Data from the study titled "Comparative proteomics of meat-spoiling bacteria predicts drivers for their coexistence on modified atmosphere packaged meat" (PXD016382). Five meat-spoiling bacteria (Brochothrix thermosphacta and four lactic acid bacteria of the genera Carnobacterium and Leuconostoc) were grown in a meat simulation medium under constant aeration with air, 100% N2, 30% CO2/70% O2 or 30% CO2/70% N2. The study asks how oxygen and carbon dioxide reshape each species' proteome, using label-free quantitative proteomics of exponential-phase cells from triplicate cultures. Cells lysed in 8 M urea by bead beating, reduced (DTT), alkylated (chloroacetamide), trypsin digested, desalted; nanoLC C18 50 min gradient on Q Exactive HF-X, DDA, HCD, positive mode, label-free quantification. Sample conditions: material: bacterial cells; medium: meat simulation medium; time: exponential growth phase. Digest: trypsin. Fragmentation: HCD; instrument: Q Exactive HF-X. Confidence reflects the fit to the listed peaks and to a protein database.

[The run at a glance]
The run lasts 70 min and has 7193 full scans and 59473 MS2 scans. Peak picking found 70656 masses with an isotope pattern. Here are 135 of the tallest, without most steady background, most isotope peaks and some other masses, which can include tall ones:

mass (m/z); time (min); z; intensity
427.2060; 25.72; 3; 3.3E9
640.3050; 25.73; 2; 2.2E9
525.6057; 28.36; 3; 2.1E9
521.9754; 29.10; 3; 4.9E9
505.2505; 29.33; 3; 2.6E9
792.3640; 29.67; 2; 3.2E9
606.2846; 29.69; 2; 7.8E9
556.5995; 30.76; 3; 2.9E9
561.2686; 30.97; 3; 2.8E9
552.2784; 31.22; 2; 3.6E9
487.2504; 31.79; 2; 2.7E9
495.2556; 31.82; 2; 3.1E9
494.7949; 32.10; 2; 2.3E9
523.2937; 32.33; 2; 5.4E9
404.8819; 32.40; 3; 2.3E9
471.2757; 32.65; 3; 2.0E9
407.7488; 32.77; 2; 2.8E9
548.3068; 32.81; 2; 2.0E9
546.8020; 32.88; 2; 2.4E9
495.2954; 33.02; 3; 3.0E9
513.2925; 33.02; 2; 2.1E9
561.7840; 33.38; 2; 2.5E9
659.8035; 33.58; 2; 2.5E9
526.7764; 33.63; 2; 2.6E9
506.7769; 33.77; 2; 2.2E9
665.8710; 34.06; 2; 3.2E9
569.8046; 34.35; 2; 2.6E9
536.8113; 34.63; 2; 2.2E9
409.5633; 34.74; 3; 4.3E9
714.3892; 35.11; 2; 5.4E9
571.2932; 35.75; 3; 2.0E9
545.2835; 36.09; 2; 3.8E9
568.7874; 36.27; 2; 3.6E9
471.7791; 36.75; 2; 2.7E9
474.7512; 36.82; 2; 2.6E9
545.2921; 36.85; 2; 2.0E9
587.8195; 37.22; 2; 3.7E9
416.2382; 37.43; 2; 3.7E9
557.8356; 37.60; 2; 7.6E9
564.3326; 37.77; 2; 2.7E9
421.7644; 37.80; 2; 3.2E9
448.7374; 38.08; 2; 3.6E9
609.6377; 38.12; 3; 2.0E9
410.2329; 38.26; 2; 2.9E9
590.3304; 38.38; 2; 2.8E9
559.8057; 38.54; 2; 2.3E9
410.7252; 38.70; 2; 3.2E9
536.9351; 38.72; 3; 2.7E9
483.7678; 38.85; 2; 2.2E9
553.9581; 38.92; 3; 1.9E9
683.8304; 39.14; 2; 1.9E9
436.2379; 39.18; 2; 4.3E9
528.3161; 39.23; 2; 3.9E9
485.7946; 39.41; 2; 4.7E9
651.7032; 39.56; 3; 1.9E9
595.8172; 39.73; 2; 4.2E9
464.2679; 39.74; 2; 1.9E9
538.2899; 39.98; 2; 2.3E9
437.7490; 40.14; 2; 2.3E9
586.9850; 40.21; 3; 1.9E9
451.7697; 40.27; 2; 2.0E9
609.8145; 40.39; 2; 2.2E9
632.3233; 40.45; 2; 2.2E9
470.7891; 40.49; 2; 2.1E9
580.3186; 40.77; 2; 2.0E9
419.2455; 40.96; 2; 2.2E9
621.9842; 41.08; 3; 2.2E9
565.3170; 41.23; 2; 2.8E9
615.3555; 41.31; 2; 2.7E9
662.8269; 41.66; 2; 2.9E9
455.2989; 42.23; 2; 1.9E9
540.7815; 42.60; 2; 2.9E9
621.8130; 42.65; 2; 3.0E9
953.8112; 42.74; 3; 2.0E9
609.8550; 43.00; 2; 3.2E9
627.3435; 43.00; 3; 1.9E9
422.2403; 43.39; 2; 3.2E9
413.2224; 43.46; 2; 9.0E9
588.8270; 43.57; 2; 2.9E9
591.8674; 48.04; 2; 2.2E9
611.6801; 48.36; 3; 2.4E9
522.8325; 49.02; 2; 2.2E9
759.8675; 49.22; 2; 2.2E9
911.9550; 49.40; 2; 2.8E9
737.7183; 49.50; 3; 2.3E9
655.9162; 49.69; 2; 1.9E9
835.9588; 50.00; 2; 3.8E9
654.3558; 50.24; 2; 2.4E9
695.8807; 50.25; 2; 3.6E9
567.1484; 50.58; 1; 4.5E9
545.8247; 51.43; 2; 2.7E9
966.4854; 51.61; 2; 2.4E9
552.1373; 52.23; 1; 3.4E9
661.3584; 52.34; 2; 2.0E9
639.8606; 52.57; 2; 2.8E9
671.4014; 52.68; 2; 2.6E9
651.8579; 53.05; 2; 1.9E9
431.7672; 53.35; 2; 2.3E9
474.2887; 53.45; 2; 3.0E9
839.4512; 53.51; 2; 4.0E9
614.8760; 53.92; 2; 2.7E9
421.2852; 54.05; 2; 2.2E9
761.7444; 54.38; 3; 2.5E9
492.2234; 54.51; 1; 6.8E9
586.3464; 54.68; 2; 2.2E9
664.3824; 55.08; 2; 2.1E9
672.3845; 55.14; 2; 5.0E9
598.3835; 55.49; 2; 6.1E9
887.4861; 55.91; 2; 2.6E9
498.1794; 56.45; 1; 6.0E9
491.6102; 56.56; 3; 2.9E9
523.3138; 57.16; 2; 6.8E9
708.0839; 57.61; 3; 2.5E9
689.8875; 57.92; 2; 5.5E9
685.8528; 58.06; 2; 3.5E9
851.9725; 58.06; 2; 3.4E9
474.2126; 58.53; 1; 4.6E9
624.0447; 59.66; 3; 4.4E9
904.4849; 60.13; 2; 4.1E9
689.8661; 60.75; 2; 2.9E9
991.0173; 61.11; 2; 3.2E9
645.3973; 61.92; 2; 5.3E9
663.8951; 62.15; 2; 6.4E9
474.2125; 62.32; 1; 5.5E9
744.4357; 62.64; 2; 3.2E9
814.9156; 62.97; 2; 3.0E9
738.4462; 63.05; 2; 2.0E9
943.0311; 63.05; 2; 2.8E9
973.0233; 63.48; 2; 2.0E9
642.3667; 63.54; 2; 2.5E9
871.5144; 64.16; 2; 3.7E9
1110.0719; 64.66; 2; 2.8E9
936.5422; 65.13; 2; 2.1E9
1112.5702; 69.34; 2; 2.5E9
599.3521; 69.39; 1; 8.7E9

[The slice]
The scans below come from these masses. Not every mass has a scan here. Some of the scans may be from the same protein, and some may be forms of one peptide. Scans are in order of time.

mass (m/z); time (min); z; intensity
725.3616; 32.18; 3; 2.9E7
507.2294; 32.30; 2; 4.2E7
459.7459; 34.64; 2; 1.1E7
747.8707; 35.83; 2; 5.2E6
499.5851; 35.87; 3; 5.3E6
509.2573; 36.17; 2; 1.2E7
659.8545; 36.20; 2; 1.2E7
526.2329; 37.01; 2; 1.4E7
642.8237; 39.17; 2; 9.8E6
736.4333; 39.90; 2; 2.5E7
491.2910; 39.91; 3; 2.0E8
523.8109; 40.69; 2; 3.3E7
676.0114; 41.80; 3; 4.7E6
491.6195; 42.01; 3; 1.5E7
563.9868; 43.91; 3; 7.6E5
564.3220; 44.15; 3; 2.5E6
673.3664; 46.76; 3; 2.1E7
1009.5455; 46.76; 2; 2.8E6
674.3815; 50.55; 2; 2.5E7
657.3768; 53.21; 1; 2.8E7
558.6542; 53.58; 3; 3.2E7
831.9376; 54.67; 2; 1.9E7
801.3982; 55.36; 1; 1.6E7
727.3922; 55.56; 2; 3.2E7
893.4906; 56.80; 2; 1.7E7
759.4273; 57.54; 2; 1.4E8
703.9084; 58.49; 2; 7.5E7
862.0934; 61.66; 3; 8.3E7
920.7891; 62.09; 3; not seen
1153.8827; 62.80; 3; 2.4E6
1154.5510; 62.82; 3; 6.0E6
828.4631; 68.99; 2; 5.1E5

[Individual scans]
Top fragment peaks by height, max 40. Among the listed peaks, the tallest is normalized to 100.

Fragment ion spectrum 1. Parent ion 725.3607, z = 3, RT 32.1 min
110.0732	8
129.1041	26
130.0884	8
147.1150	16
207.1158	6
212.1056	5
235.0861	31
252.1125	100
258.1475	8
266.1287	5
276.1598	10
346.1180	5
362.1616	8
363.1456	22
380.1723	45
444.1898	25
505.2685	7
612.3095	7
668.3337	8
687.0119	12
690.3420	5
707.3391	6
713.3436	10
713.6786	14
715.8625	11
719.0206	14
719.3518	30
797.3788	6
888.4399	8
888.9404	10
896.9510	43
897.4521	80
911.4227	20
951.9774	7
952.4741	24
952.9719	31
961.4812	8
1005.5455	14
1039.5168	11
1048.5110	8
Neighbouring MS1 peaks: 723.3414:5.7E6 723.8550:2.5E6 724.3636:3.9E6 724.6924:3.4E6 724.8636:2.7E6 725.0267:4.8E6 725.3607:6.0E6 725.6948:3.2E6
Annotated peaks: 252.1125 is b2 | 897.4521 is y15++ iso1 | 380.1723 is b3 | 896.9510 is y15++ | 952.9719 is y16-NH3++ iso1 | 235.0861 is b2-NH3 | 719.3518 is parent-NH3+++ iso1 | 129.1041 is y1-H2O | 952.4741 is y16-NH3++ | 363.1456 is b3-NH3 | 911.4227 is y7 | 147.1150 is y1 | 719.0206 is parent-NH3+++ | 1039.5168 is y8 | 888.9404 is y15-NH3++ iso1 | 276.1598 is y2 | 362.1616 is b3-H2O | 888.4399 is y15-NH3++ | 258.1475 is y2-H2O | 668.3337 is y5 | 110.0732 is H immonium | 130.0884 is y1-NH3 | 505.2685 is y4 | 951.9774 is y16-H2O++ | 797.3788 is y6 | 266.1287 is HQ internal
Sequence: NHQPSNVENLKNEYTQEK at M+2 (98%)
Protein: Cell-division initiation protein (CKN69_09265, A0A2R8A3W0)

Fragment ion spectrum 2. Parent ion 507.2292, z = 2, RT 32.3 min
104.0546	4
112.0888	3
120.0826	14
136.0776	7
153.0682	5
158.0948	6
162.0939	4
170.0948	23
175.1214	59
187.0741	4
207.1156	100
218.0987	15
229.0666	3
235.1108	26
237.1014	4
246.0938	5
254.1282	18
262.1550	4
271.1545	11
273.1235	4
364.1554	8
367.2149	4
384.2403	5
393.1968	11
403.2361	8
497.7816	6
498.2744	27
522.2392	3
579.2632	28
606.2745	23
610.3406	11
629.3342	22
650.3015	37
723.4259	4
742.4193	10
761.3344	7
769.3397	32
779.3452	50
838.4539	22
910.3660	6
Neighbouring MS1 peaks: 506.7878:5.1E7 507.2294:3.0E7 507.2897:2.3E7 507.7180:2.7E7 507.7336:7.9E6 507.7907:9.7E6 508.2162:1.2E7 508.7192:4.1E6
Annotated peaks: 207.1156 is a2 | 175.1214 is y1 | 779.3452 is y7 | 650.3015 is y6 | 579.2632 is y5 | 235.1108 is b2 | 120.0826 is F immonium | 393.1968 is y3 | 364.1554 is b3 | 761.3344 is y7-H2O | 158.0948 is y1-NH3 | 262.1550 is y2 | 104.0546 is M immonium | 187.0741 is GE internal | 112.0888 is R-NH3 immonium | 522.2392 is y4
Sequence: SFEAGEMSR (99%)
Protein: Noncanonical pyrimidine nucleotidase, YjjG family (CKN69_08605, A0A7Z8G4A4)
Likely also present: NRIPELDR (2+, m/z 506.79): 271.1545 is b2 | 384.2403 is b3 | 403.2361 is y3 | 610.3406 is b5 | 629.3342 is y5 | 723.4259 is b6 | 742.4193 is y6 | 838.4539 is b7

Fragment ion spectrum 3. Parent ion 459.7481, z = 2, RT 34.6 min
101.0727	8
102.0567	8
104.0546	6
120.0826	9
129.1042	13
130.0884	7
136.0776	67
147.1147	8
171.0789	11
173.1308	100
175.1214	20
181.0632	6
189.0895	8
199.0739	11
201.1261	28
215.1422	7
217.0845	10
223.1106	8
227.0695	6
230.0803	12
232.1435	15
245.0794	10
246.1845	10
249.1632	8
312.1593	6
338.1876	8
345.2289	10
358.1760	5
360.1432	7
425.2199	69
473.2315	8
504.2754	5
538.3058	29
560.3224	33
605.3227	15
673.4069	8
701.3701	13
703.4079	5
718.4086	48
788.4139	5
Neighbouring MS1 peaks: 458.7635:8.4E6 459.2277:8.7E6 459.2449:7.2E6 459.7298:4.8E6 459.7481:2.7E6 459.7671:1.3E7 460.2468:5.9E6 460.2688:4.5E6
Annotated peaks: 560.3224 is y5 | 175.1214 is y1 | 232.1435 is y2 | 345.2289 is y3 | 217.0845 is a2 | 245.0794 is b2 | 673.4069 is y6 | 102.0567 is a1 | 227.0695 is b2-H2O
Sequence: EDITNIGR at M+1 (90%)
Protein: ATP-dependent RNA helicase DbpA (dbpA, A0A7Z8D2P5)

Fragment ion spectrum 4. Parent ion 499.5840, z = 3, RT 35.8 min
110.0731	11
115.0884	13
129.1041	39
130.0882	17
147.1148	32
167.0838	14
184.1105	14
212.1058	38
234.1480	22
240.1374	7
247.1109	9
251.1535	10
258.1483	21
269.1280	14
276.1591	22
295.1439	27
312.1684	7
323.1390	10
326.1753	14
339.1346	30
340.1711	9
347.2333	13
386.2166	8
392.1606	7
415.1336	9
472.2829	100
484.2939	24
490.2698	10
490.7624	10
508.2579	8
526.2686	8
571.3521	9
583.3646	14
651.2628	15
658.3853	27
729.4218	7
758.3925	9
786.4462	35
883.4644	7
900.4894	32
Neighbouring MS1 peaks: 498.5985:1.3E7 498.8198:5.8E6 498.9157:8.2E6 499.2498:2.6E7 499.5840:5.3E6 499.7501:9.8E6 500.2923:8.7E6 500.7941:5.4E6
Annotated peaks: 147.1148 is y1 | 276.1591 is y2 | 258.1483 is y2-H2O | 130.0882 is y1-NH3
Sequence: EYGKEVDGPLMEK at M+2 (55%)
Protein: Noncanonical pyrimidine nucleotidase, YjjG family (CKN69_08605, A0A7Z8G4A4), if the peptide is right

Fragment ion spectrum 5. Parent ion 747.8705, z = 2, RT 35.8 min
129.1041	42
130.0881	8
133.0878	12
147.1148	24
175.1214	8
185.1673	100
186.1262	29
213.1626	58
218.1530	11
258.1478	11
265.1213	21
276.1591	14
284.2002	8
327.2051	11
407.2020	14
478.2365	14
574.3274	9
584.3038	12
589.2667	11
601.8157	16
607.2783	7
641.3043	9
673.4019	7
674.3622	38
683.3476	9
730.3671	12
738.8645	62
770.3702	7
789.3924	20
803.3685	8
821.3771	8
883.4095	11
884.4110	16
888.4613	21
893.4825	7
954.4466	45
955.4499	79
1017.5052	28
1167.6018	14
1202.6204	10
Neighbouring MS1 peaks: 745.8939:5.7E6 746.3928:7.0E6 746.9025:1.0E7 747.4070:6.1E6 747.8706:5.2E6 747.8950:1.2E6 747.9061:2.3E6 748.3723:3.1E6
Annotated peaks: 738.8645 is parent-H2O++ | 129.1041 is y1-H2O | 674.3622 is y6 | 186.1262 is GK internal | 1017.5052 is y9 | 147.1148 is y1 | 888.4613 is y8 | 265.1213 is a2 | 789.3924 is y7 | 601.8157 is y11++ | 276.1591 is y2 | 407.2020 is y3 | 478.2365 is b4 | 258.1478 is y2-H2O | 589.2667 is b5-H2O | 1202.6204 is y11 | 683.3476 is y12++ | 803.3685 is b7-H2O | 821.3771 is b7 | 130.0881 is y1-NH3 | 607.2783 is b5
Sequence: EYGKEVDGPLMEK (99%)
Protein: Noncanonical pyrimidine nucleotidase, YjjG family (CKN69_08605, A0A7Z8G4A4)

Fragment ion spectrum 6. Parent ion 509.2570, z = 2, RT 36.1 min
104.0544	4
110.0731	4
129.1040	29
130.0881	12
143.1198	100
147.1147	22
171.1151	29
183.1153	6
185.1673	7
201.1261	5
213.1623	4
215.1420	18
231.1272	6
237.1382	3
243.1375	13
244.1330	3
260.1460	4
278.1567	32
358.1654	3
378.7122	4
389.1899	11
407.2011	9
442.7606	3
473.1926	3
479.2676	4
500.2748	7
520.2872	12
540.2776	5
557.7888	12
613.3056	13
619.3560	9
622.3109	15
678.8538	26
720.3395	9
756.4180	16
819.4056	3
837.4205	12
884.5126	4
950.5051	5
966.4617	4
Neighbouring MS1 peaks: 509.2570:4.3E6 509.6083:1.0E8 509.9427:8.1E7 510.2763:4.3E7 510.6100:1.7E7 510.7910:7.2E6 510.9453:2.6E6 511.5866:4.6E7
Annotated peaks: 147.1147 is y1 | 520.2872 is y4 | 130.0881 is y1-NH3 | 389.1899 is y3-H2O | 407.2011 is y3 | 201.1261 is a2 | 104.0544 is M immonium
Sequence: EVDGPLMEK (85%)
Protein: Noncanonical pyrimidine nucleotidase, YjjG family (CKN69_08605, A0A7Z8G4A4)

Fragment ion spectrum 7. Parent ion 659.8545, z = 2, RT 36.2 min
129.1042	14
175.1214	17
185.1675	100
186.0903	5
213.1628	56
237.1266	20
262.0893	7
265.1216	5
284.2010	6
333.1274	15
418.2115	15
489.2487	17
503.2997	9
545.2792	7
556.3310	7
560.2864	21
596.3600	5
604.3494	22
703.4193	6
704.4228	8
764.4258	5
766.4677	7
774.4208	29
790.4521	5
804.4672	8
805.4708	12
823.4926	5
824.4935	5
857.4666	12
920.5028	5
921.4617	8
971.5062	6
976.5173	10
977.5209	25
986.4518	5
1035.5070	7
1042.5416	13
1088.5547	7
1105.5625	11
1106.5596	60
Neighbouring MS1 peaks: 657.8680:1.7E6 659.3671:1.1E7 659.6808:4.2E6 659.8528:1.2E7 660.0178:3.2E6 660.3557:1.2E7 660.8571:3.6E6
Annotated peaks: 185.1675 is a2 | 213.1628 is b2 | 774.4208 is y8 | 560.2864 is y6 | 489.2487 is y5 | 175.1214 is y1 | 333.1274 is ANM(ox) internal | 418.2115 is y4 | 1042.5416 is y11-CH4SO | 921.4617 is y9 | 1035.5070 is y10 | 262.0893 is NM(ox) internal | 545.2792 is b5 | 284.2010 is b3 | 971.5062 is y10-CH4SO | 186.0903 is AN internal
Sequence: LVANM(ox)ITAAGADR (99%)
Protein: Ribose-phosphate pyrophosphokinase (prs, A0A2R8A412)
Likely also present: LVEGDTVTGTVAR (2+, m/z 659.36): 503.2997 is y5 | 604.3494 is y6 | 703.4193 is y7 | 804.4672 is y8 | 976.5173 is y10 | 1105.5625 is y11

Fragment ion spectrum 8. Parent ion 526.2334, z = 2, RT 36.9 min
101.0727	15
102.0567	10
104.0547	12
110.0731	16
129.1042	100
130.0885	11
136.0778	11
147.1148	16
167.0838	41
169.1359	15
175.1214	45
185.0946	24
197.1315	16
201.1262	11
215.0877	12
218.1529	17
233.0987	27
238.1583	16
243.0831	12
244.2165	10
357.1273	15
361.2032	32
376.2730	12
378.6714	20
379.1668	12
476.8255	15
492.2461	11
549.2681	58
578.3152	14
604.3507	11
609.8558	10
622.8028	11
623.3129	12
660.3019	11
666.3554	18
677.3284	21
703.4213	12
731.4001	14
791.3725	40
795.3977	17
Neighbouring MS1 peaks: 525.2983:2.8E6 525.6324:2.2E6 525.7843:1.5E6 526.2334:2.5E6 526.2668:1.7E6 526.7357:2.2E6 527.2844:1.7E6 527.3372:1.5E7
Annotated peaks: 549.2681 is y4 | 175.1214 is y1 | 791.3725 is y6 | 361.2032 is y2 | 233.0987 is a2 | 677.3284 is y5 | 101.0727 is Q immonium | 357.1273 is b3-H2O | 243.0831 is b2-H2O | 104.0547 is M immonium | 492.2461 is y3 | 660.3019 is y5-NH3 | 102.0567 is a1
Sequence: EMNQGMWR (99%)
Protein: Noncanonical pyrimidine nucleotidase, YjjG family (CKN69_08605, A0A7Z8G4A4)

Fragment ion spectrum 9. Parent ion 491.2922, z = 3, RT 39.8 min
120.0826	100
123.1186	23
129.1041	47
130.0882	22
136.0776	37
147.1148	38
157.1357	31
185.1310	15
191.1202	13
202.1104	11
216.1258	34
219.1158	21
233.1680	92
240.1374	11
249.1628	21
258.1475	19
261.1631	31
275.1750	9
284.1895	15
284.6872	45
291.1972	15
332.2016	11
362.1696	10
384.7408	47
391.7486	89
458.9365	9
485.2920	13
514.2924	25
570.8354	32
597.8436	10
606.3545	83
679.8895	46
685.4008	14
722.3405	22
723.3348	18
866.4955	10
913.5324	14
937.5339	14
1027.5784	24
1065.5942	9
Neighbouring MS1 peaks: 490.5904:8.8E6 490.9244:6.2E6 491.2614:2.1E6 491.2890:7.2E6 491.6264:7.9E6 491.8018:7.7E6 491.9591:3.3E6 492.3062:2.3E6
Annotated peaks: 120.0826 is F immonium | 233.1680 is a2 | 606.3545 is y11++ | 129.1041 is y1-H2O | 679.8895 is y12++ | 147.1148 is y1 | 570.8354 is y10++ | 261.1631 is b2 | 157.1357 is AL-CO internal | 514.2924 is y9++ | 1027.5784 is y9 | 130.0882 is y1-NH3 | 219.1158 is FA internal | 258.1475 is y2-NH3 | 185.1310 is AL internal | 913.5324 is y8 | 485.2920 is parent-H2O+++ | 191.1202 is FA-CO internal | 332.2016 is b3 | 597.8436 is y11-NH3++ | 275.1750 is y2
Sequence: IFALNSNRPLAQK (99%)
Protein: Ribose-phosphate pyrophosphokinase (prs, A0A2R8A412)

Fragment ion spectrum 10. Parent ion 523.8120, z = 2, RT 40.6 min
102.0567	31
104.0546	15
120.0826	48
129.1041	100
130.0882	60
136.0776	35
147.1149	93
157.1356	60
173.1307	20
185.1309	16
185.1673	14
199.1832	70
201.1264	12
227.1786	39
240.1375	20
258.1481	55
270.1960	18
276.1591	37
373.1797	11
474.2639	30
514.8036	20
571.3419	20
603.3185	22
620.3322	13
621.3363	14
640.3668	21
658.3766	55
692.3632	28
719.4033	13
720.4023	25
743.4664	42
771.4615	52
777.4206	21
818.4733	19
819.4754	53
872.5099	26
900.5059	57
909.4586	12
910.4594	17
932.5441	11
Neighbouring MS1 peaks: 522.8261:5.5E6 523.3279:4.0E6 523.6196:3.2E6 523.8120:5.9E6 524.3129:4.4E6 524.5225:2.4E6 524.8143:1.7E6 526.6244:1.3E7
Annotated peaks: 129.1041 is y1-H2O | 147.1149 is y1 | 130.0882 is y1-NH3 | 900.5059 is b8 | 258.1481 is y2-H2O | 658.3766 is b6 | 771.4615 is b7 | 120.0826 is F immonium | 743.4664 is a7 | 276.1591 is y2 | 102.0567 is E immonium | 872.5099 is a8 | 640.3668 is b6-H2O | 777.4206 is y7 | 173.1307 is SL-CO internal | 571.3419 is b5 | 514.8036 is parent-H2O++ | 270.1960 is b2 | 201.1264 is SL internal
Sequence: RIPGFSLEK (99%)
Protein: Noncanonical pyrimidine nucleotidase, YjjG family (CKN69_08605, A0A7Z8G4A4)

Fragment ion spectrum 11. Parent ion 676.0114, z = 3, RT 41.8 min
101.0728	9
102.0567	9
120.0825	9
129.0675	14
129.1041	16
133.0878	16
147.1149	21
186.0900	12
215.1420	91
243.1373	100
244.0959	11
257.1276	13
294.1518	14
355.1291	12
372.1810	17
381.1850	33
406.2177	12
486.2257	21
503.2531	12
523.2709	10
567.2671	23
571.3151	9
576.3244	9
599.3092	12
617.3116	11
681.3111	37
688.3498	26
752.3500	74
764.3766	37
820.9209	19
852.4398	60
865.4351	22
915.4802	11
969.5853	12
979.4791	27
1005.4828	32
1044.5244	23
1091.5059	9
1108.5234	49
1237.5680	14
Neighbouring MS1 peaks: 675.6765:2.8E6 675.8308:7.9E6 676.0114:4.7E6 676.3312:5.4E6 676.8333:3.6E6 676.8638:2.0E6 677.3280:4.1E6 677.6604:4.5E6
Annotated peaks: 764.3766 is y14++ | 1005.4828 is y8 | 147.1149 is y1 | 820.9209 is y15++ | 129.1041 is y1-H2O | 129.0675 is b2 | 257.1276 is b4 | 599.3092 is b14-NH3++ | 101.0728 is a2 | 120.0825 is F immonium | 102.0567 is E immonium
Sequence: AGAGQIGAGTVHPPVEC(cam)FEK at M+1 (90%)
Protein: DUF1116 domain-containing protein (MX635_05365, A0AAW8R8Z6)

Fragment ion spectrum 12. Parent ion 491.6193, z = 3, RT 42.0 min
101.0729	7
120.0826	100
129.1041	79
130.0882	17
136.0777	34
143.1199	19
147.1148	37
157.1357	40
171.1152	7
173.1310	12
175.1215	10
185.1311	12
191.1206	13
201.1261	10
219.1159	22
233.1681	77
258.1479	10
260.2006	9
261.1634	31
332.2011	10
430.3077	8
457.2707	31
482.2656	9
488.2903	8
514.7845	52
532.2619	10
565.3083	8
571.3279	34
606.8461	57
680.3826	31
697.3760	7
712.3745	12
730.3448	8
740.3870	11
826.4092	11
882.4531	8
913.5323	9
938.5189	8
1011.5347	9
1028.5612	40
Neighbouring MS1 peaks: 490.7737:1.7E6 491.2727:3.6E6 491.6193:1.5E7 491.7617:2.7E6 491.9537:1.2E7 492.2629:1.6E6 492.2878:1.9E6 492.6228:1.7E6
Against scan 9, the neutral mass is about 0.98 Da heavier. The peaks in common include that scan's b2, b3, y1 and y8. Moved by the same mass, divided by the ion's charge: scan 9's y9 to 1028.5612, y9++ to 514.7845, y10++ to 571.3279, y11++ to 606.8461, y12++ to 680.3826.
Annotated peaks: 120.0826 is F immonium | 129.1041 is y1-H2O | 233.1681 is a2 | 606.8461 is y11++ | 514.7845 is y9++ | 1028.5612 is y9 | 157.1357 is AL-CO internal | 147.1148 is y1 | 571.3279 is y10++ | 680.3826 is y12++ | 457.2707 is y8++ | 261.1634 is b2 | 219.1159 is FA internal | 130.0882 is y1-NH3 | 191.1206 is FA-CO internal | 185.1311 is AL internal | 258.1479 is y2-NH3 | 332.2011 is b3 | 1011.5347 is y9-NH3 | 913.5323 is y8 | 101.0729 is Q immonium
Sequence: IFALN(deam)SNRPLAQK (90%); else IFALNSNRPLAEK (10%)
Protein: Ribose-phosphate pyrophosphokinase (prs, A0A2R8A412)

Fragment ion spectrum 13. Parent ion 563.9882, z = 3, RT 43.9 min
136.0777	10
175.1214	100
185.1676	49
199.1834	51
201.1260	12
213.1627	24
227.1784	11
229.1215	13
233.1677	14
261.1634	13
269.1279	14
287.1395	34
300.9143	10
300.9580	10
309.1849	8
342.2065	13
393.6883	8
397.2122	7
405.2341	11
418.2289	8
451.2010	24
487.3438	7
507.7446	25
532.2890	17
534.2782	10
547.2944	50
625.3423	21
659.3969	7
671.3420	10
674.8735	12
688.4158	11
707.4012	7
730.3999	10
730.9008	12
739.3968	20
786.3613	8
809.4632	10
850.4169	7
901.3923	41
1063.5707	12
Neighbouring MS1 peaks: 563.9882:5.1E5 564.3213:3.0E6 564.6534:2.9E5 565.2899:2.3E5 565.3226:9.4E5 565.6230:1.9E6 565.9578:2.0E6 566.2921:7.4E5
Annotated peaks: 175.1214 is y1 | 185.1676 is a2 | 213.1627 is b2 | 625.3423 is y12++ | 739.3968 is y14++ | 532.2890 is y10++ | 342.2065 is b3 | 1063.5707 is y10 | 674.8735 is y13++ | 659.3969 is y6 | 487.3438 is y4 | 707.4012 is y14-CH4SO++
Sequence: IVEVSVGSLM(ox)GDAIKR (90%)
Protein: Ribose-phosphate pyrophosphokinase (prs, A0A2R8A412)

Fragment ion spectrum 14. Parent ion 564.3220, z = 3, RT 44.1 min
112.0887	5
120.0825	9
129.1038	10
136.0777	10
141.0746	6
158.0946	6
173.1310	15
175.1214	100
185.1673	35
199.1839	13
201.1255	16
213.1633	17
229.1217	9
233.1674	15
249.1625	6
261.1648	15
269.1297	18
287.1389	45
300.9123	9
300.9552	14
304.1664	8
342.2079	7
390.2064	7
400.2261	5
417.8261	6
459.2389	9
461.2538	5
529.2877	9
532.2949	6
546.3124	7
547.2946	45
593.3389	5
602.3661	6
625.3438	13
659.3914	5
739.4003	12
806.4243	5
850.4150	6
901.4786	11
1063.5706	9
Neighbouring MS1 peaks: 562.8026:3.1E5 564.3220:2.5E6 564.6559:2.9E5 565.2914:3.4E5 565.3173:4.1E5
Annotated peaks: 175.1214 is y1 | 185.1673 is a2 | 213.1633 is b2 | 201.1255 is SL internal | 173.1310 is SL-CO internal | 625.3438 is y12++ | 739.4003 is y14++ | 1063.5706 is y10 | 229.1217 is VE internal | 342.2079 is b3 | 602.3661 is y5 | 158.0946 is y1-NH3 | 532.2949 is y10++ | 659.3914 is y6 | 593.3389 is y12-CH4SO++ | 112.0887 is R-NH3 immonium | 806.4243 is y7
Sequence: IVEVSVGSLM(ox)GDAIKR at M+1 (99%)
Protein: Ribose-phosphate pyrophosphokinase (prs, A0A2R8A412)

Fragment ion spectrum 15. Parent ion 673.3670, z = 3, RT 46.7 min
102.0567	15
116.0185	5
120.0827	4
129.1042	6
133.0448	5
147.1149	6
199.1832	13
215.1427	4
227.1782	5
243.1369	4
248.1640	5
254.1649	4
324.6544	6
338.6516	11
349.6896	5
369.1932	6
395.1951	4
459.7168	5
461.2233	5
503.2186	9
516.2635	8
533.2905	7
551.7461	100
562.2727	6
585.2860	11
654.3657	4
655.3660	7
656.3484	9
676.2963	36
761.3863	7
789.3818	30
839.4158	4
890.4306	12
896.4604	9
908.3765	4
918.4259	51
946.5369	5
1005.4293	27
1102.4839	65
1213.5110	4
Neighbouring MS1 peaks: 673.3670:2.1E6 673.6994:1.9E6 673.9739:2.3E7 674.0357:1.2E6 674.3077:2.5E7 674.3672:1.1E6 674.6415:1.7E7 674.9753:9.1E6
Annotated peaks: 199.1832 is a2 | 896.4604 is y15++ | 129.1042 is y1-H2O | 147.1149 is y1 | 248.1640 is y2 | 227.1782 is b2 | 120.0827 is F immonium
Sequence: LLNNQINQLKDDDFVTK (90%)
Protein: Cell-division initiation protein (CKN69_09265, A0A2R8A3W0)

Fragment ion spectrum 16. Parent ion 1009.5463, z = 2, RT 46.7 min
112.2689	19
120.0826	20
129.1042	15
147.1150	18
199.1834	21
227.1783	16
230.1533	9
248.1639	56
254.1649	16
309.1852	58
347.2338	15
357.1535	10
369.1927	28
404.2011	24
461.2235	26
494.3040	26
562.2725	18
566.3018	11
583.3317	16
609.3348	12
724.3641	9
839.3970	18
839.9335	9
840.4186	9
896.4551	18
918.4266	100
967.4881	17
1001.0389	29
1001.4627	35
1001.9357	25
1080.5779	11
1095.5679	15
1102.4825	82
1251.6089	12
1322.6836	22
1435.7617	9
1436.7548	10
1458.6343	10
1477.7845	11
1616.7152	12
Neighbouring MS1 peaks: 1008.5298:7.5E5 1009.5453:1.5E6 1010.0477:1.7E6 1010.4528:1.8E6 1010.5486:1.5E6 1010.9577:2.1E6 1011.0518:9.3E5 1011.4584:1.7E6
Same neutral mass as scan 15, at another charge and at about the same time. Shared peaks include that scan's b2, y1, y2 and y15++.
Annotated peaks: 248.1639 is y2 | 1001.0389 is parent-NH3++ | 494.3040 is y4 | 1322.6836 is y11 | 199.1834 is a2 | 120.0826 is F immonium | 147.1150 is y1 | 839.3970 is y7 | 896.4551 is y15++ | 967.4881 is y8 | 583.3317 is b5 | 227.1783 is b2 | 347.2338 is y3 | 129.1042 is y1-H2O | 609.3348 is y5 | 1080.5779 is y9 | 566.3018 is b5-NH3 | 1436.7548 is y12 iso1 | 724.3641 is y6 | 1435.7617 is y12 | 230.1533 is y2-H2O
Sequence: LLNNQINQLKDDDFVTK (99%)
Protein: Cell-division initiation protein (CKN69_09265, A0A2R8A3W0)

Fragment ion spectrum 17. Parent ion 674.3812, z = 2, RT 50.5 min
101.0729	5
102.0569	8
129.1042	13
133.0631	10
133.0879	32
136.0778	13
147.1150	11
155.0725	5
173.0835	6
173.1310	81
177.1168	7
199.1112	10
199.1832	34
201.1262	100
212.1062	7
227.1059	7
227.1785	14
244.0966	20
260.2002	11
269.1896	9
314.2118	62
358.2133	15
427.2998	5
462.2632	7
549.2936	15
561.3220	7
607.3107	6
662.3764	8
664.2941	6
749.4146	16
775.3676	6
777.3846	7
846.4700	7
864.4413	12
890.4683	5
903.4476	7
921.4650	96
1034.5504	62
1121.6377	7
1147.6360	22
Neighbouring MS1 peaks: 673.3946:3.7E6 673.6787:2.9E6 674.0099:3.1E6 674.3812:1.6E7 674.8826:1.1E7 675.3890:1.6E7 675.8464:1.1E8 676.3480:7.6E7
Annotated peaks: 201.1262 is b2 | 921.4650 is y9 | 173.1310 is a2 | 314.2118 is b3 | 1034.5504 is y10 | 199.1832 is II-CO internal | 1147.6360 is y11 | 749.4146 is y7 | 549.2936 is y5 | 227.1785 is II internal | 129.1042 is y1-H2O | 864.4413 is y8 | 260.2002 is y2 | 147.1150 is y1 | 662.3764 is y6 | 462.2632 is y4 | 903.4476 is y9-H2O | 427.2998 is b4
Sequence: SIIIGDSLSSDIK (99%)
Protein: Noncanonical pyrimidine nucleotidase, YjjG family (CKN69_08605, A0A7Z8G4A4)

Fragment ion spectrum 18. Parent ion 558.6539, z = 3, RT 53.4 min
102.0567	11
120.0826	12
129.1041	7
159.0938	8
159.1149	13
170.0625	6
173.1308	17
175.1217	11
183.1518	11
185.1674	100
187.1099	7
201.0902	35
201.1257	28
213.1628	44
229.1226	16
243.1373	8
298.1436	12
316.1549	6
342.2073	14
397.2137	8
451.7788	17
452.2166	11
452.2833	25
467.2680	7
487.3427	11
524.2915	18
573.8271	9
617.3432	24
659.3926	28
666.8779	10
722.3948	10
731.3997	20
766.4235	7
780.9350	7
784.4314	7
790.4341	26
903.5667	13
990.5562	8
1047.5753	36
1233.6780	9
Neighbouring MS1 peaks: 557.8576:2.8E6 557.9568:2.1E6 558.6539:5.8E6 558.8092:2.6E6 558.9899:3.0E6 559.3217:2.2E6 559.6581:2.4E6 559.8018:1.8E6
Against scan 13, the neutral mass is about 16.00 Da lighter. Recurring here: scan 13's b2, b3, y1, y4 and y6. Moved by the same mass, divided by the ion's charge: scan 13's y10 to 1047.5753, y10++ to 524.2915, y12++ to 617.3432, y13++ to 666.8779, y14++ to 731.3997.
Annotated peaks: 185.1674 is a2 | 213.1628 is b2 | 1047.5753 is y10 | 201.1257 is SL internal | 659.3926 is y6 | 790.4341 is y7 | 617.3432 is y12++ | 731.3997 is y14++ | 524.2915 is y10++ | 173.1308 is SL-CO internal | 229.1226 is VE internal | 342.2073 is b3 | 159.1149 is VS-CO internal | 298.1436 is EVS-H2O internal | 175.1217 is y1 | 102.0567 is E immonium | 487.3427 is y4 | 666.8779 is y13++ | 722.3948 is y14-H2O++ | 1233.6780 is y12 | 573.8271 is y11++ | 990.5562 is y9 | 187.1099 is VS internal | 780.9350 is y15++ | 316.1549 is EVS internal
Sequence: IVEVSVGSLMGDAIKR (99%)
Protein: Ribose-phosphate pyrophosphokinase (prs, A0A2R8A412)

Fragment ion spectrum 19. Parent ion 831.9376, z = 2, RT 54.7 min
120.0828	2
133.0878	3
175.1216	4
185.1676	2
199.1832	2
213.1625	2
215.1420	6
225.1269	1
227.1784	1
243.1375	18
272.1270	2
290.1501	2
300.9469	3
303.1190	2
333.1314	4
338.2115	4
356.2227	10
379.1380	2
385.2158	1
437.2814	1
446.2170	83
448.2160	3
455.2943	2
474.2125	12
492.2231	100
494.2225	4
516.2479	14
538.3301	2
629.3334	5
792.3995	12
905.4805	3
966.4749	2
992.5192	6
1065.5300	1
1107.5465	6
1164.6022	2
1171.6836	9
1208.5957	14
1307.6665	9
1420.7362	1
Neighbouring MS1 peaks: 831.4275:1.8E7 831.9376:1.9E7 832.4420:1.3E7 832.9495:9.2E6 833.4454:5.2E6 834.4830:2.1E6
Annotated peaks: 243.1375 is b2 | 1208.5957 is y10 | 516.2479 is y4 | 792.3995 is y6 | 356.2227 is b3 | 1307.6665 is y11 | 1107.5465 is y9 | 215.1420 is a2 | 992.5192 is y8 | 629.3334 is y5 | 338.2115 is b3-H2O | 175.1216 is y1 | 905.4805 is y7 | 455.2943 is b4 | 290.1501 is y2 | 538.3301 is b5-H2O | 225.1269 is b2-H2O | 437.2814 is b4-H2O
Sequence: ELIVTDSIYLPEDR (90%)
Protein: Ribose-phosphate pyrophosphokinase (prs, A0A2R8A412)

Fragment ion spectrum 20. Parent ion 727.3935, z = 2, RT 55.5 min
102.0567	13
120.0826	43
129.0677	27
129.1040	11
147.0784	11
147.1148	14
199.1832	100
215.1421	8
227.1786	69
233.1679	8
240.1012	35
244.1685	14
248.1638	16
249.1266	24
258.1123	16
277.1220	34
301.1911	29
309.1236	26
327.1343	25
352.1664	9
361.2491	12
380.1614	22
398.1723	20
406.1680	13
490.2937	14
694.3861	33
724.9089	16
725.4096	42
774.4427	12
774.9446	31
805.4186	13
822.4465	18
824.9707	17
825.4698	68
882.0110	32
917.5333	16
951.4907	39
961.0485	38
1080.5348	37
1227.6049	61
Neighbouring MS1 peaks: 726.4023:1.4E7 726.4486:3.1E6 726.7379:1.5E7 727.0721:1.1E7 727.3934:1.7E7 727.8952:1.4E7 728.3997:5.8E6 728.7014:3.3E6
Annotated peaks: 199.1832 is a2 | 227.1786 is b2 | 1227.6049 is y10 | 120.0826 is F immonium | 951.4907 is y8 | 1080.5348 is y9 | 240.1012 is EQ-H2O internal | 277.1220 is FE internal | 694.3861 is y6 | 249.1266 is FE-CO internal | 822.4465 is y7 | 258.1123 is EQ internal | 248.1638 is y2 | 147.1148 is y1 | 490.2937 is y4 | 805.4186 is y7-NH3 | 102.0567 is E immonium | 406.1680 is FEE internal | 361.2491 is y3 | 129.1040 is y1-H2O | 215.1421 is LT internal
Sequence: LLFEEQGFELTK (99%)
Protein: Noncanonical pyrimidine nucleotidase, YjjG family (CKN69_08605, A0A7Z8G4A4)

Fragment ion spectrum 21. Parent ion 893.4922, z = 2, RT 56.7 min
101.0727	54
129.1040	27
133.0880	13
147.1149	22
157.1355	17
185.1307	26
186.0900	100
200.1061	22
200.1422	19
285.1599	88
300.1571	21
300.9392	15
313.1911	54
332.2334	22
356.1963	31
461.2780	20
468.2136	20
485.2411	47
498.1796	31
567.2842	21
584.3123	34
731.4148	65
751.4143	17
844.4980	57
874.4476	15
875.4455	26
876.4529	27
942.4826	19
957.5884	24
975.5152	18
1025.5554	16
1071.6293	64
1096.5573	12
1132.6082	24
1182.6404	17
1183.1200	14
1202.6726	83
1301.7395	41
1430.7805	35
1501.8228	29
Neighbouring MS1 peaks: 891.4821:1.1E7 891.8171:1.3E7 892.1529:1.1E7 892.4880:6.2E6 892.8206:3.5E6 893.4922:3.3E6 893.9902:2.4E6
Annotated peaks: 186.0900 is b2 | 285.1599 is b3 | 1202.6726 is y11 | 731.4148 is y7 | 1071.6293 is y10 | 844.4980 is y8 | 485.2411 is b5 | 1301.7395 is y12 | 1430.7805 is y13 | 584.3123 is b6 | 356.1963 is b4 | 1501.8228 is y14 | 129.1040 is y1-H2O | 957.5884 is y9 | 147.1149 is y1 | 332.2334 is y3 | 567.2842 is b6-NH3 | 300.1571 is VAE internal | 461.2780 is y4 | 468.2136 is b5-NH3 | 942.4826 is b9 | 751.4143 is y14++
Sequence: ANVAEVMNIIGNVEGKK (99%)
Protein: Ribose-phosphate pyrophosphokinase (prs, A0A2R8A412)

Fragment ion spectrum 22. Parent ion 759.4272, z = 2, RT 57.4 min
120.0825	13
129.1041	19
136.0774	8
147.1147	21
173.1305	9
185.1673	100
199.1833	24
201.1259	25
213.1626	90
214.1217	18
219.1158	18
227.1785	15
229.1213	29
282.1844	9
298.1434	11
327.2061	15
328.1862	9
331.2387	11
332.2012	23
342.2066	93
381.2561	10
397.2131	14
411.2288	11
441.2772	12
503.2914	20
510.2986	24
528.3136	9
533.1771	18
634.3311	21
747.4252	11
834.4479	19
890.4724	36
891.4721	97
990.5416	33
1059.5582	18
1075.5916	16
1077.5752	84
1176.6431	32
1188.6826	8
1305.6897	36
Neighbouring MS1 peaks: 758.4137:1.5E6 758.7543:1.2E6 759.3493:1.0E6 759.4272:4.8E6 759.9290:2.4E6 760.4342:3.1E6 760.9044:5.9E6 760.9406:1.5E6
Against scan 18, this peptide measures about 156.10 Da lighter. Shared peaks include that scan's b2 and b3. Shifted by that mass: scan 18's y4 to 331.2387 (y3 here), y6 to 503.2914 (y5 here), y7 to 634.3311 (y6 here), y9 to 834.4479 (y8 here), y10 to 891.4721 (y9 here).
Annotated peaks: 185.1673 is a2 | 891.4721 is y9 | 342.2066 is b3 | 213.1626 is b2 | 1077.5752 is y11 | 1305.6897 is y13 | 990.5416 is y10 | 1176.6431 is y12 | 229.1213 is VE internal | 201.1259 is SL internal | 510.2986 is b5-H2O | 147.1147 is y1 | 634.3311 is y6 | 503.2914 is y5 | 129.1041 is y1-H2O | 834.4479 is y8 | 1059.5582 is y11-H2O | 441.2772 is b4 | 331.2387 is y3 | 173.1305 is SL-CO internal | 528.3136 is b5
Sequence: IVEVSVGSLMGDAIK (99%)
Protein: Ribose-phosphate pyrophosphokinase (prs, A0A2R8A412)

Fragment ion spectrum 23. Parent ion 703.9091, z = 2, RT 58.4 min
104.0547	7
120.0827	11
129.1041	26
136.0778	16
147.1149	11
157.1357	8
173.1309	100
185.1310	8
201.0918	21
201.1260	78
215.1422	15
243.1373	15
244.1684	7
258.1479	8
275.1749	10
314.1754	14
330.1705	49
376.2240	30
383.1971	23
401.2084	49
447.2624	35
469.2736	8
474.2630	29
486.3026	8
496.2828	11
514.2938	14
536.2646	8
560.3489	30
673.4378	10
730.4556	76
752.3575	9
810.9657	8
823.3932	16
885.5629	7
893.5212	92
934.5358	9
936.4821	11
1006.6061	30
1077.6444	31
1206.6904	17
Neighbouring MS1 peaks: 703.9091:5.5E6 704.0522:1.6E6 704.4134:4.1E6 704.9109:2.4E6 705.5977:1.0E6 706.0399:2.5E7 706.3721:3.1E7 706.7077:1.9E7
Annotated peaks: 173.1309 is a2 | 893.5212 is y8 | 201.1260 is b2 | 730.4556 is y7 | 401.2084 is b4 | 330.1705 is b3 | 447.2624 is y4 | 1077.6444 is y10 | 560.3489 is y5 | 376.2240 is y3 | 1006.6061 is y9 | 129.1041 is y1-H2O | 383.1971 is b4-H2O | 201.0918 is EA internal | 1206.6904 is y11 | 136.0778 is Y immonium | 243.1373 is LE internal | 215.1422 is LE-CO internal | 314.1754 is LEA internal | 514.2938 is b5 | 496.2828 is b5-H2O | 147.1149 is y1 | 275.1749 is y2 | 673.4378 is y6 | 258.1479 is y2-NH3 | 486.3026 is a5 | 157.1357 is AL-CO internal | 185.1310 is AL internal
Sequence: SLEALYGILATQK (99%)
Protein: Noncanonical pyrimidine nucleotidase, YjjG family (CKN69_08605, A0A7Z8G4A4)
Likely also present: KIPAYGFIGQVLAYDPETK (3+, m/z 704.05): 474.2630 is y4 | 752.3575 is y6 | 823.3932 is y7 | 936.4821 is y8

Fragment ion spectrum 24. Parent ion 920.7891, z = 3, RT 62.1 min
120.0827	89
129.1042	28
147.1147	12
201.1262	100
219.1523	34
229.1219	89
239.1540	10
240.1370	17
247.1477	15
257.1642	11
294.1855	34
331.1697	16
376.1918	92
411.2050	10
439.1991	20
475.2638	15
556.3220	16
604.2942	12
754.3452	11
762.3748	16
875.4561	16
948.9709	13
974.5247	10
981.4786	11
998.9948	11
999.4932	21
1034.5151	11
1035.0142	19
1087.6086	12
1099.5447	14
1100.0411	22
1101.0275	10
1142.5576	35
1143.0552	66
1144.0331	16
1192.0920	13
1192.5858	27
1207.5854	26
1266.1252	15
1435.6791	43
Annotated peaks: 201.1262 is a2 | 376.1918 is b3 | 229.1219 is b2 | 120.0827 is F immonium | 1143.0552 is y19++ iso1 | 1435.6791 is y11 | 1142.5576 is y19++ | 219.1523 is FV-CO internal | 294.1855 is y2 | 129.1042 is y1-H2O | 1192.5858 is y20++ iso1 | 1207.5854 is y9 | 999.4932 is y16++ iso1 | 1035.0142 is y17++ iso1 | 556.3220 is y4 | 762.3748 is b7 | 475.2638 is b4 | 247.1477 is FV internal | 1192.0920 is y20++ | 147.1147 is y1 | 604.2942 is y9++ | 981.4786 is y7 | 257.1642 is QK internal | 1034.5151 is y17++ | 998.9948 is y16++
Sequence: DIFVSEATGFQKPMPEYFDYVFK at M+2 (75%); else DIFVSEATGFQ(deam)KPMPEYFDYVFK at M+1 (20%)
Protein: Noncanonical pyrimidine nucleotidase, YjjG family (CKN69_08605, A0A7Z8G4A4)

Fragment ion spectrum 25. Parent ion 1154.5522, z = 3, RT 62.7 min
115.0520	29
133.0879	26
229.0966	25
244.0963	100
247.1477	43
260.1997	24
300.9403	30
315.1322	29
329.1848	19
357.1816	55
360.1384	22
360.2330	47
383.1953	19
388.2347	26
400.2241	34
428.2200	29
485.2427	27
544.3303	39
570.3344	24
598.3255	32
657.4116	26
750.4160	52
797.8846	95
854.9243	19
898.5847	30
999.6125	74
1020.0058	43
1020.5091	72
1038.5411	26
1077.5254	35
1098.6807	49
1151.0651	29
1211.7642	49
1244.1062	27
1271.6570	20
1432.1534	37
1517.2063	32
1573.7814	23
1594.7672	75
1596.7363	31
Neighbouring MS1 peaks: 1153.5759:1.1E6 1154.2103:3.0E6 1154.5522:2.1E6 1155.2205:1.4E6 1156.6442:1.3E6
Annotated peaks: 244.0963 is b3 | 797.8846 is y13++ | 1594.7672 is y13 | 1020.5091 is y17++ iso1 | 357.1816 is b4 | 750.4160 is y6 | 1020.0058 is y17++ | 1432.1534 is y23++ | 1077.5254 is y18++ | 400.2241 is a5 | 1517.2063 is y25++ | 598.3255 is b7 | 115.0520 is b2 | 428.2200 is b5 | 1151.0651 is y19++ | 1244.1062 is y20++ | 485.2427 is b6 | 1038.5411 is y8 | 260.1997 is y2 | 570.3344 is a7 | 329.1848 is a4
Sequence: GGELAGLDTC(cam)WFN(deam)PFSLPNETDC(cam)KPTYEIK at M+1 (90%)
Protein: Noncanonical pyrimidine nucleotidase, YjjG family (CKN69_08605, A0A7Z8G4A4)

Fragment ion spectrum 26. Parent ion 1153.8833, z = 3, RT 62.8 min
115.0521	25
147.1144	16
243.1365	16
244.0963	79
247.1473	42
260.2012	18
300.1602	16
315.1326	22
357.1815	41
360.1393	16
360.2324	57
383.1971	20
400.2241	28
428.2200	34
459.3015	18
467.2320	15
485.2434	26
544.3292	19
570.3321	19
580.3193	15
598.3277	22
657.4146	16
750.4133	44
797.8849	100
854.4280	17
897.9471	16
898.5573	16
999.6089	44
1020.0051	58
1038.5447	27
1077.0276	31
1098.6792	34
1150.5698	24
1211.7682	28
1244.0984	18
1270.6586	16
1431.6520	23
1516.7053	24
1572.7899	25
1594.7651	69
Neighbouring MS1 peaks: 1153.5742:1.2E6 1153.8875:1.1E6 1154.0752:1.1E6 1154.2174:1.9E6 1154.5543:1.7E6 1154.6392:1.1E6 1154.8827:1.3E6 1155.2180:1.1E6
Annotated peaks: 797.8849 is y13++ | 244.0963 is b3 | 1594.7651 is y13 | 1020.0051 is y17++ | 750.4133 is y6 | 357.1815 is b4 | 428.2200 is b5 | 1077.0276 is y18++ | 400.2241 is a5 | 1038.5447 is y8 | 485.2434 is b6 | 115.0521 is b2 | 1150.5698 is y19++ | 1516.7053 is y25++ | 1431.6520 is y23++ | 598.3277 is b7 | 570.3321 is a7 | 260.2012 is y2 | 854.4280 is y14++ | 147.1144 is y1 | 300.1602 is GEL internal | 897.9471 is y15++ | 243.1365 is EL internal | 580.3193 is b7-H2O | 467.2320 is b6-H2O
Sequence: GGELAGLDTC(cam)WFNPFSLPNETDC(cam)KPTYEIK (99%)
Protein: Noncanonical pyrimidine nucleotidase, YjjG family (CKN69_08605, A0A7Z8G4A4)

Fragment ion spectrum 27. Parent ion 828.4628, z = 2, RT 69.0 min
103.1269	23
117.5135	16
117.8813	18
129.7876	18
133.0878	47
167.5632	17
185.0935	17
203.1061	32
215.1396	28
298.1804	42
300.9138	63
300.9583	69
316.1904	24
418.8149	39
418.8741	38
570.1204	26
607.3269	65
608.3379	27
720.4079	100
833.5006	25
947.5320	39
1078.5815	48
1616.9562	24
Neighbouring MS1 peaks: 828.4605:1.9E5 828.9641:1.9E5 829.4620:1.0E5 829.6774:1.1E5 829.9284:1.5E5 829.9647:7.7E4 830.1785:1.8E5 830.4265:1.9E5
Annotated peaks: 720.4079 is y7 | 607.3269 is y6 | 203.1061 is b2 | 608.3379 is b11-NH3++ | 833.5006 is y8 | 185.0935 is b2-H2O
Sequence: TTYINLDILGKM(ox)GAK at M+2 (80%)
Protein: Protein-tyrosine-phosphatase (CKN69_02600, A0A2R8A483), if the peptide is right

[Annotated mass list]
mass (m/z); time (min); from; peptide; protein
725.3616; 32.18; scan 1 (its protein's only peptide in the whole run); NHQPSNVENLKNEYTQEK at M+2; Cell-division initiation protein (A0A2R8A3W0) (rests on one peptide)
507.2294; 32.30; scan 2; SFEAGEMSR; Noncanonical pyrimidine nucleotidase, YjjG family (A0A7Z8G4A4)
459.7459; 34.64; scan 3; EDITNIGR at M+1; dbpA
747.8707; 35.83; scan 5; EYGKEVDGPLMEK; Noncanonical pyrimidine nucleotidase, YjjG family (A0A7Z8G4A4)
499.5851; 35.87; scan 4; EYGKEVDGPLMEK at M+2 (uncertain); Noncanonical pyrimidine nucleotidase, YjjG family (A0A7Z8G4A4), if the peptide is right
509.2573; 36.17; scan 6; EVDGPLMEK; Noncanonical pyrimidine nucleotidase, YjjG family (A0A7Z8G4A4)
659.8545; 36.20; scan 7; LVANM(ox)ITAAGADR; prs
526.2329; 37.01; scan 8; EMNQGMWR; Noncanonical pyrimidine nucleotidase, YjjG family (A0A7Z8G4A4)
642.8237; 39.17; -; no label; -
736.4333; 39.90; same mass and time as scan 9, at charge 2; IFALNSNRPLAQK; prs
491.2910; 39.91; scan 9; IFALNSNRPLAQK; prs
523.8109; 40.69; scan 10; RIPGFSLEK; Noncanonical pyrimidine nucleotidase, YjjG family (A0A7Z8G4A4)
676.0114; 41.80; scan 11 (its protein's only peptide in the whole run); AGAGQIGAGTVHPPVEC(cam)FEK at M+1; DUF1116 domain-containing protein (A0AAW8R8Z6) (rests on one peptide)
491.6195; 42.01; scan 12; IFALN(deam)SNRPLAQK; prs
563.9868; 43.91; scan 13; IVEVSVGSLM(ox)GDAIKR; prs
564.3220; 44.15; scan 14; IVEVSVGSLM(ox)GDAIKR at M+1; prs
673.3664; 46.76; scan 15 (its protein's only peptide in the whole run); LLNNQINQLKDDDFVTK; Cell-division initiation protein (A0A2R8A3W0) (rests on one peptide)
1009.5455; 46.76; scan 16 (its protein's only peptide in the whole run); LLNNQINQLKDDDFVTK; Cell-division initiation protein (A0A2R8A3W0) (rests on one peptide)
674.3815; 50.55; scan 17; SIIIGDSLSSDIK; Noncanonical pyrimidine nucleotidase, YjjG family (A0A7Z8G4A4)
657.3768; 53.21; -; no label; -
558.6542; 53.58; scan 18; IVEVSVGSLMGDAIKR; prs
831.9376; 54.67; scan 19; ELIVTDSIYLPEDR; prs
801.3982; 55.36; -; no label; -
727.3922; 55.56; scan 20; LLFEEQGFELTK; Noncanonical pyrimidine nucleotidase, YjjG family (A0A7Z8G4A4)
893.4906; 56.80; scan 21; ANVAEVMNIIGNVEGKK; prs
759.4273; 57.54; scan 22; IVEVSVGSLMGDAIK; prs
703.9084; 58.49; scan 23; SLEALYGILATQK; Noncanonical pyrimidine nucleotidase, YjjG family (A0A7Z8G4A4)
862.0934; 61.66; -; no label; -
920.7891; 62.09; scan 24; DIFVSEATGFQKPMPEYFDYVFK at M+2 (uncertain); Noncanonical pyrimidine nucleotidase, YjjG family (A0A7Z8G4A4)
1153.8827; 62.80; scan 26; GGELAGLDTC(cam)WFNPFSLPNETDC(cam)KPTYEIK; Noncanonical pyrimidine nucleotidase, YjjG family (A0A7Z8G4A4)
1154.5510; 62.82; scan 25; GGELAGLDTC(cam)WFN(deam)PFSLPNETDC(cam)KPTYEIK at M+1; Noncanonical pyrimidine nucleotidase, YjjG family (A0A7Z8G4A4)
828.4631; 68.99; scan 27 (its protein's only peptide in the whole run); TTYINLDILGKM(ox)GAK at M+2 (uncertain); Protein-tyrosine-phosphatase (A0A2R8A483), if the peptide is right (rests on one peptide)

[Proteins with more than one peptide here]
- Scans 1, 15 and 16: 2 peptides of Cell-division initiation protein (CKN69_09265, A0A2R8A3W0). These scans cover residues 5-22 and 88-104 of its 160 residues.
- Scans 2, 5, 6, 8, 10, 17, 20, 23, 24, 25 and 26: 10 peptides of Noncanonical pyrimidine nucleotidase, YjjG family (CKN69_08605, A0A7Z8G4A4). These scans cover residues 28-39, 47-63, 77-89 and 144-231 of its 234 residues. Scan 4 may belong here too.
- Scans 7, 9, 12, 13, 14, 18, 19, 21 and 22: 6 peptides of Ribose-phosphate pyrophosphokinase (prs, A0A2R8A412). These scans cover residues 12-24, 117-129, 205-221, 274-287 and 292-307 of its 326 residues.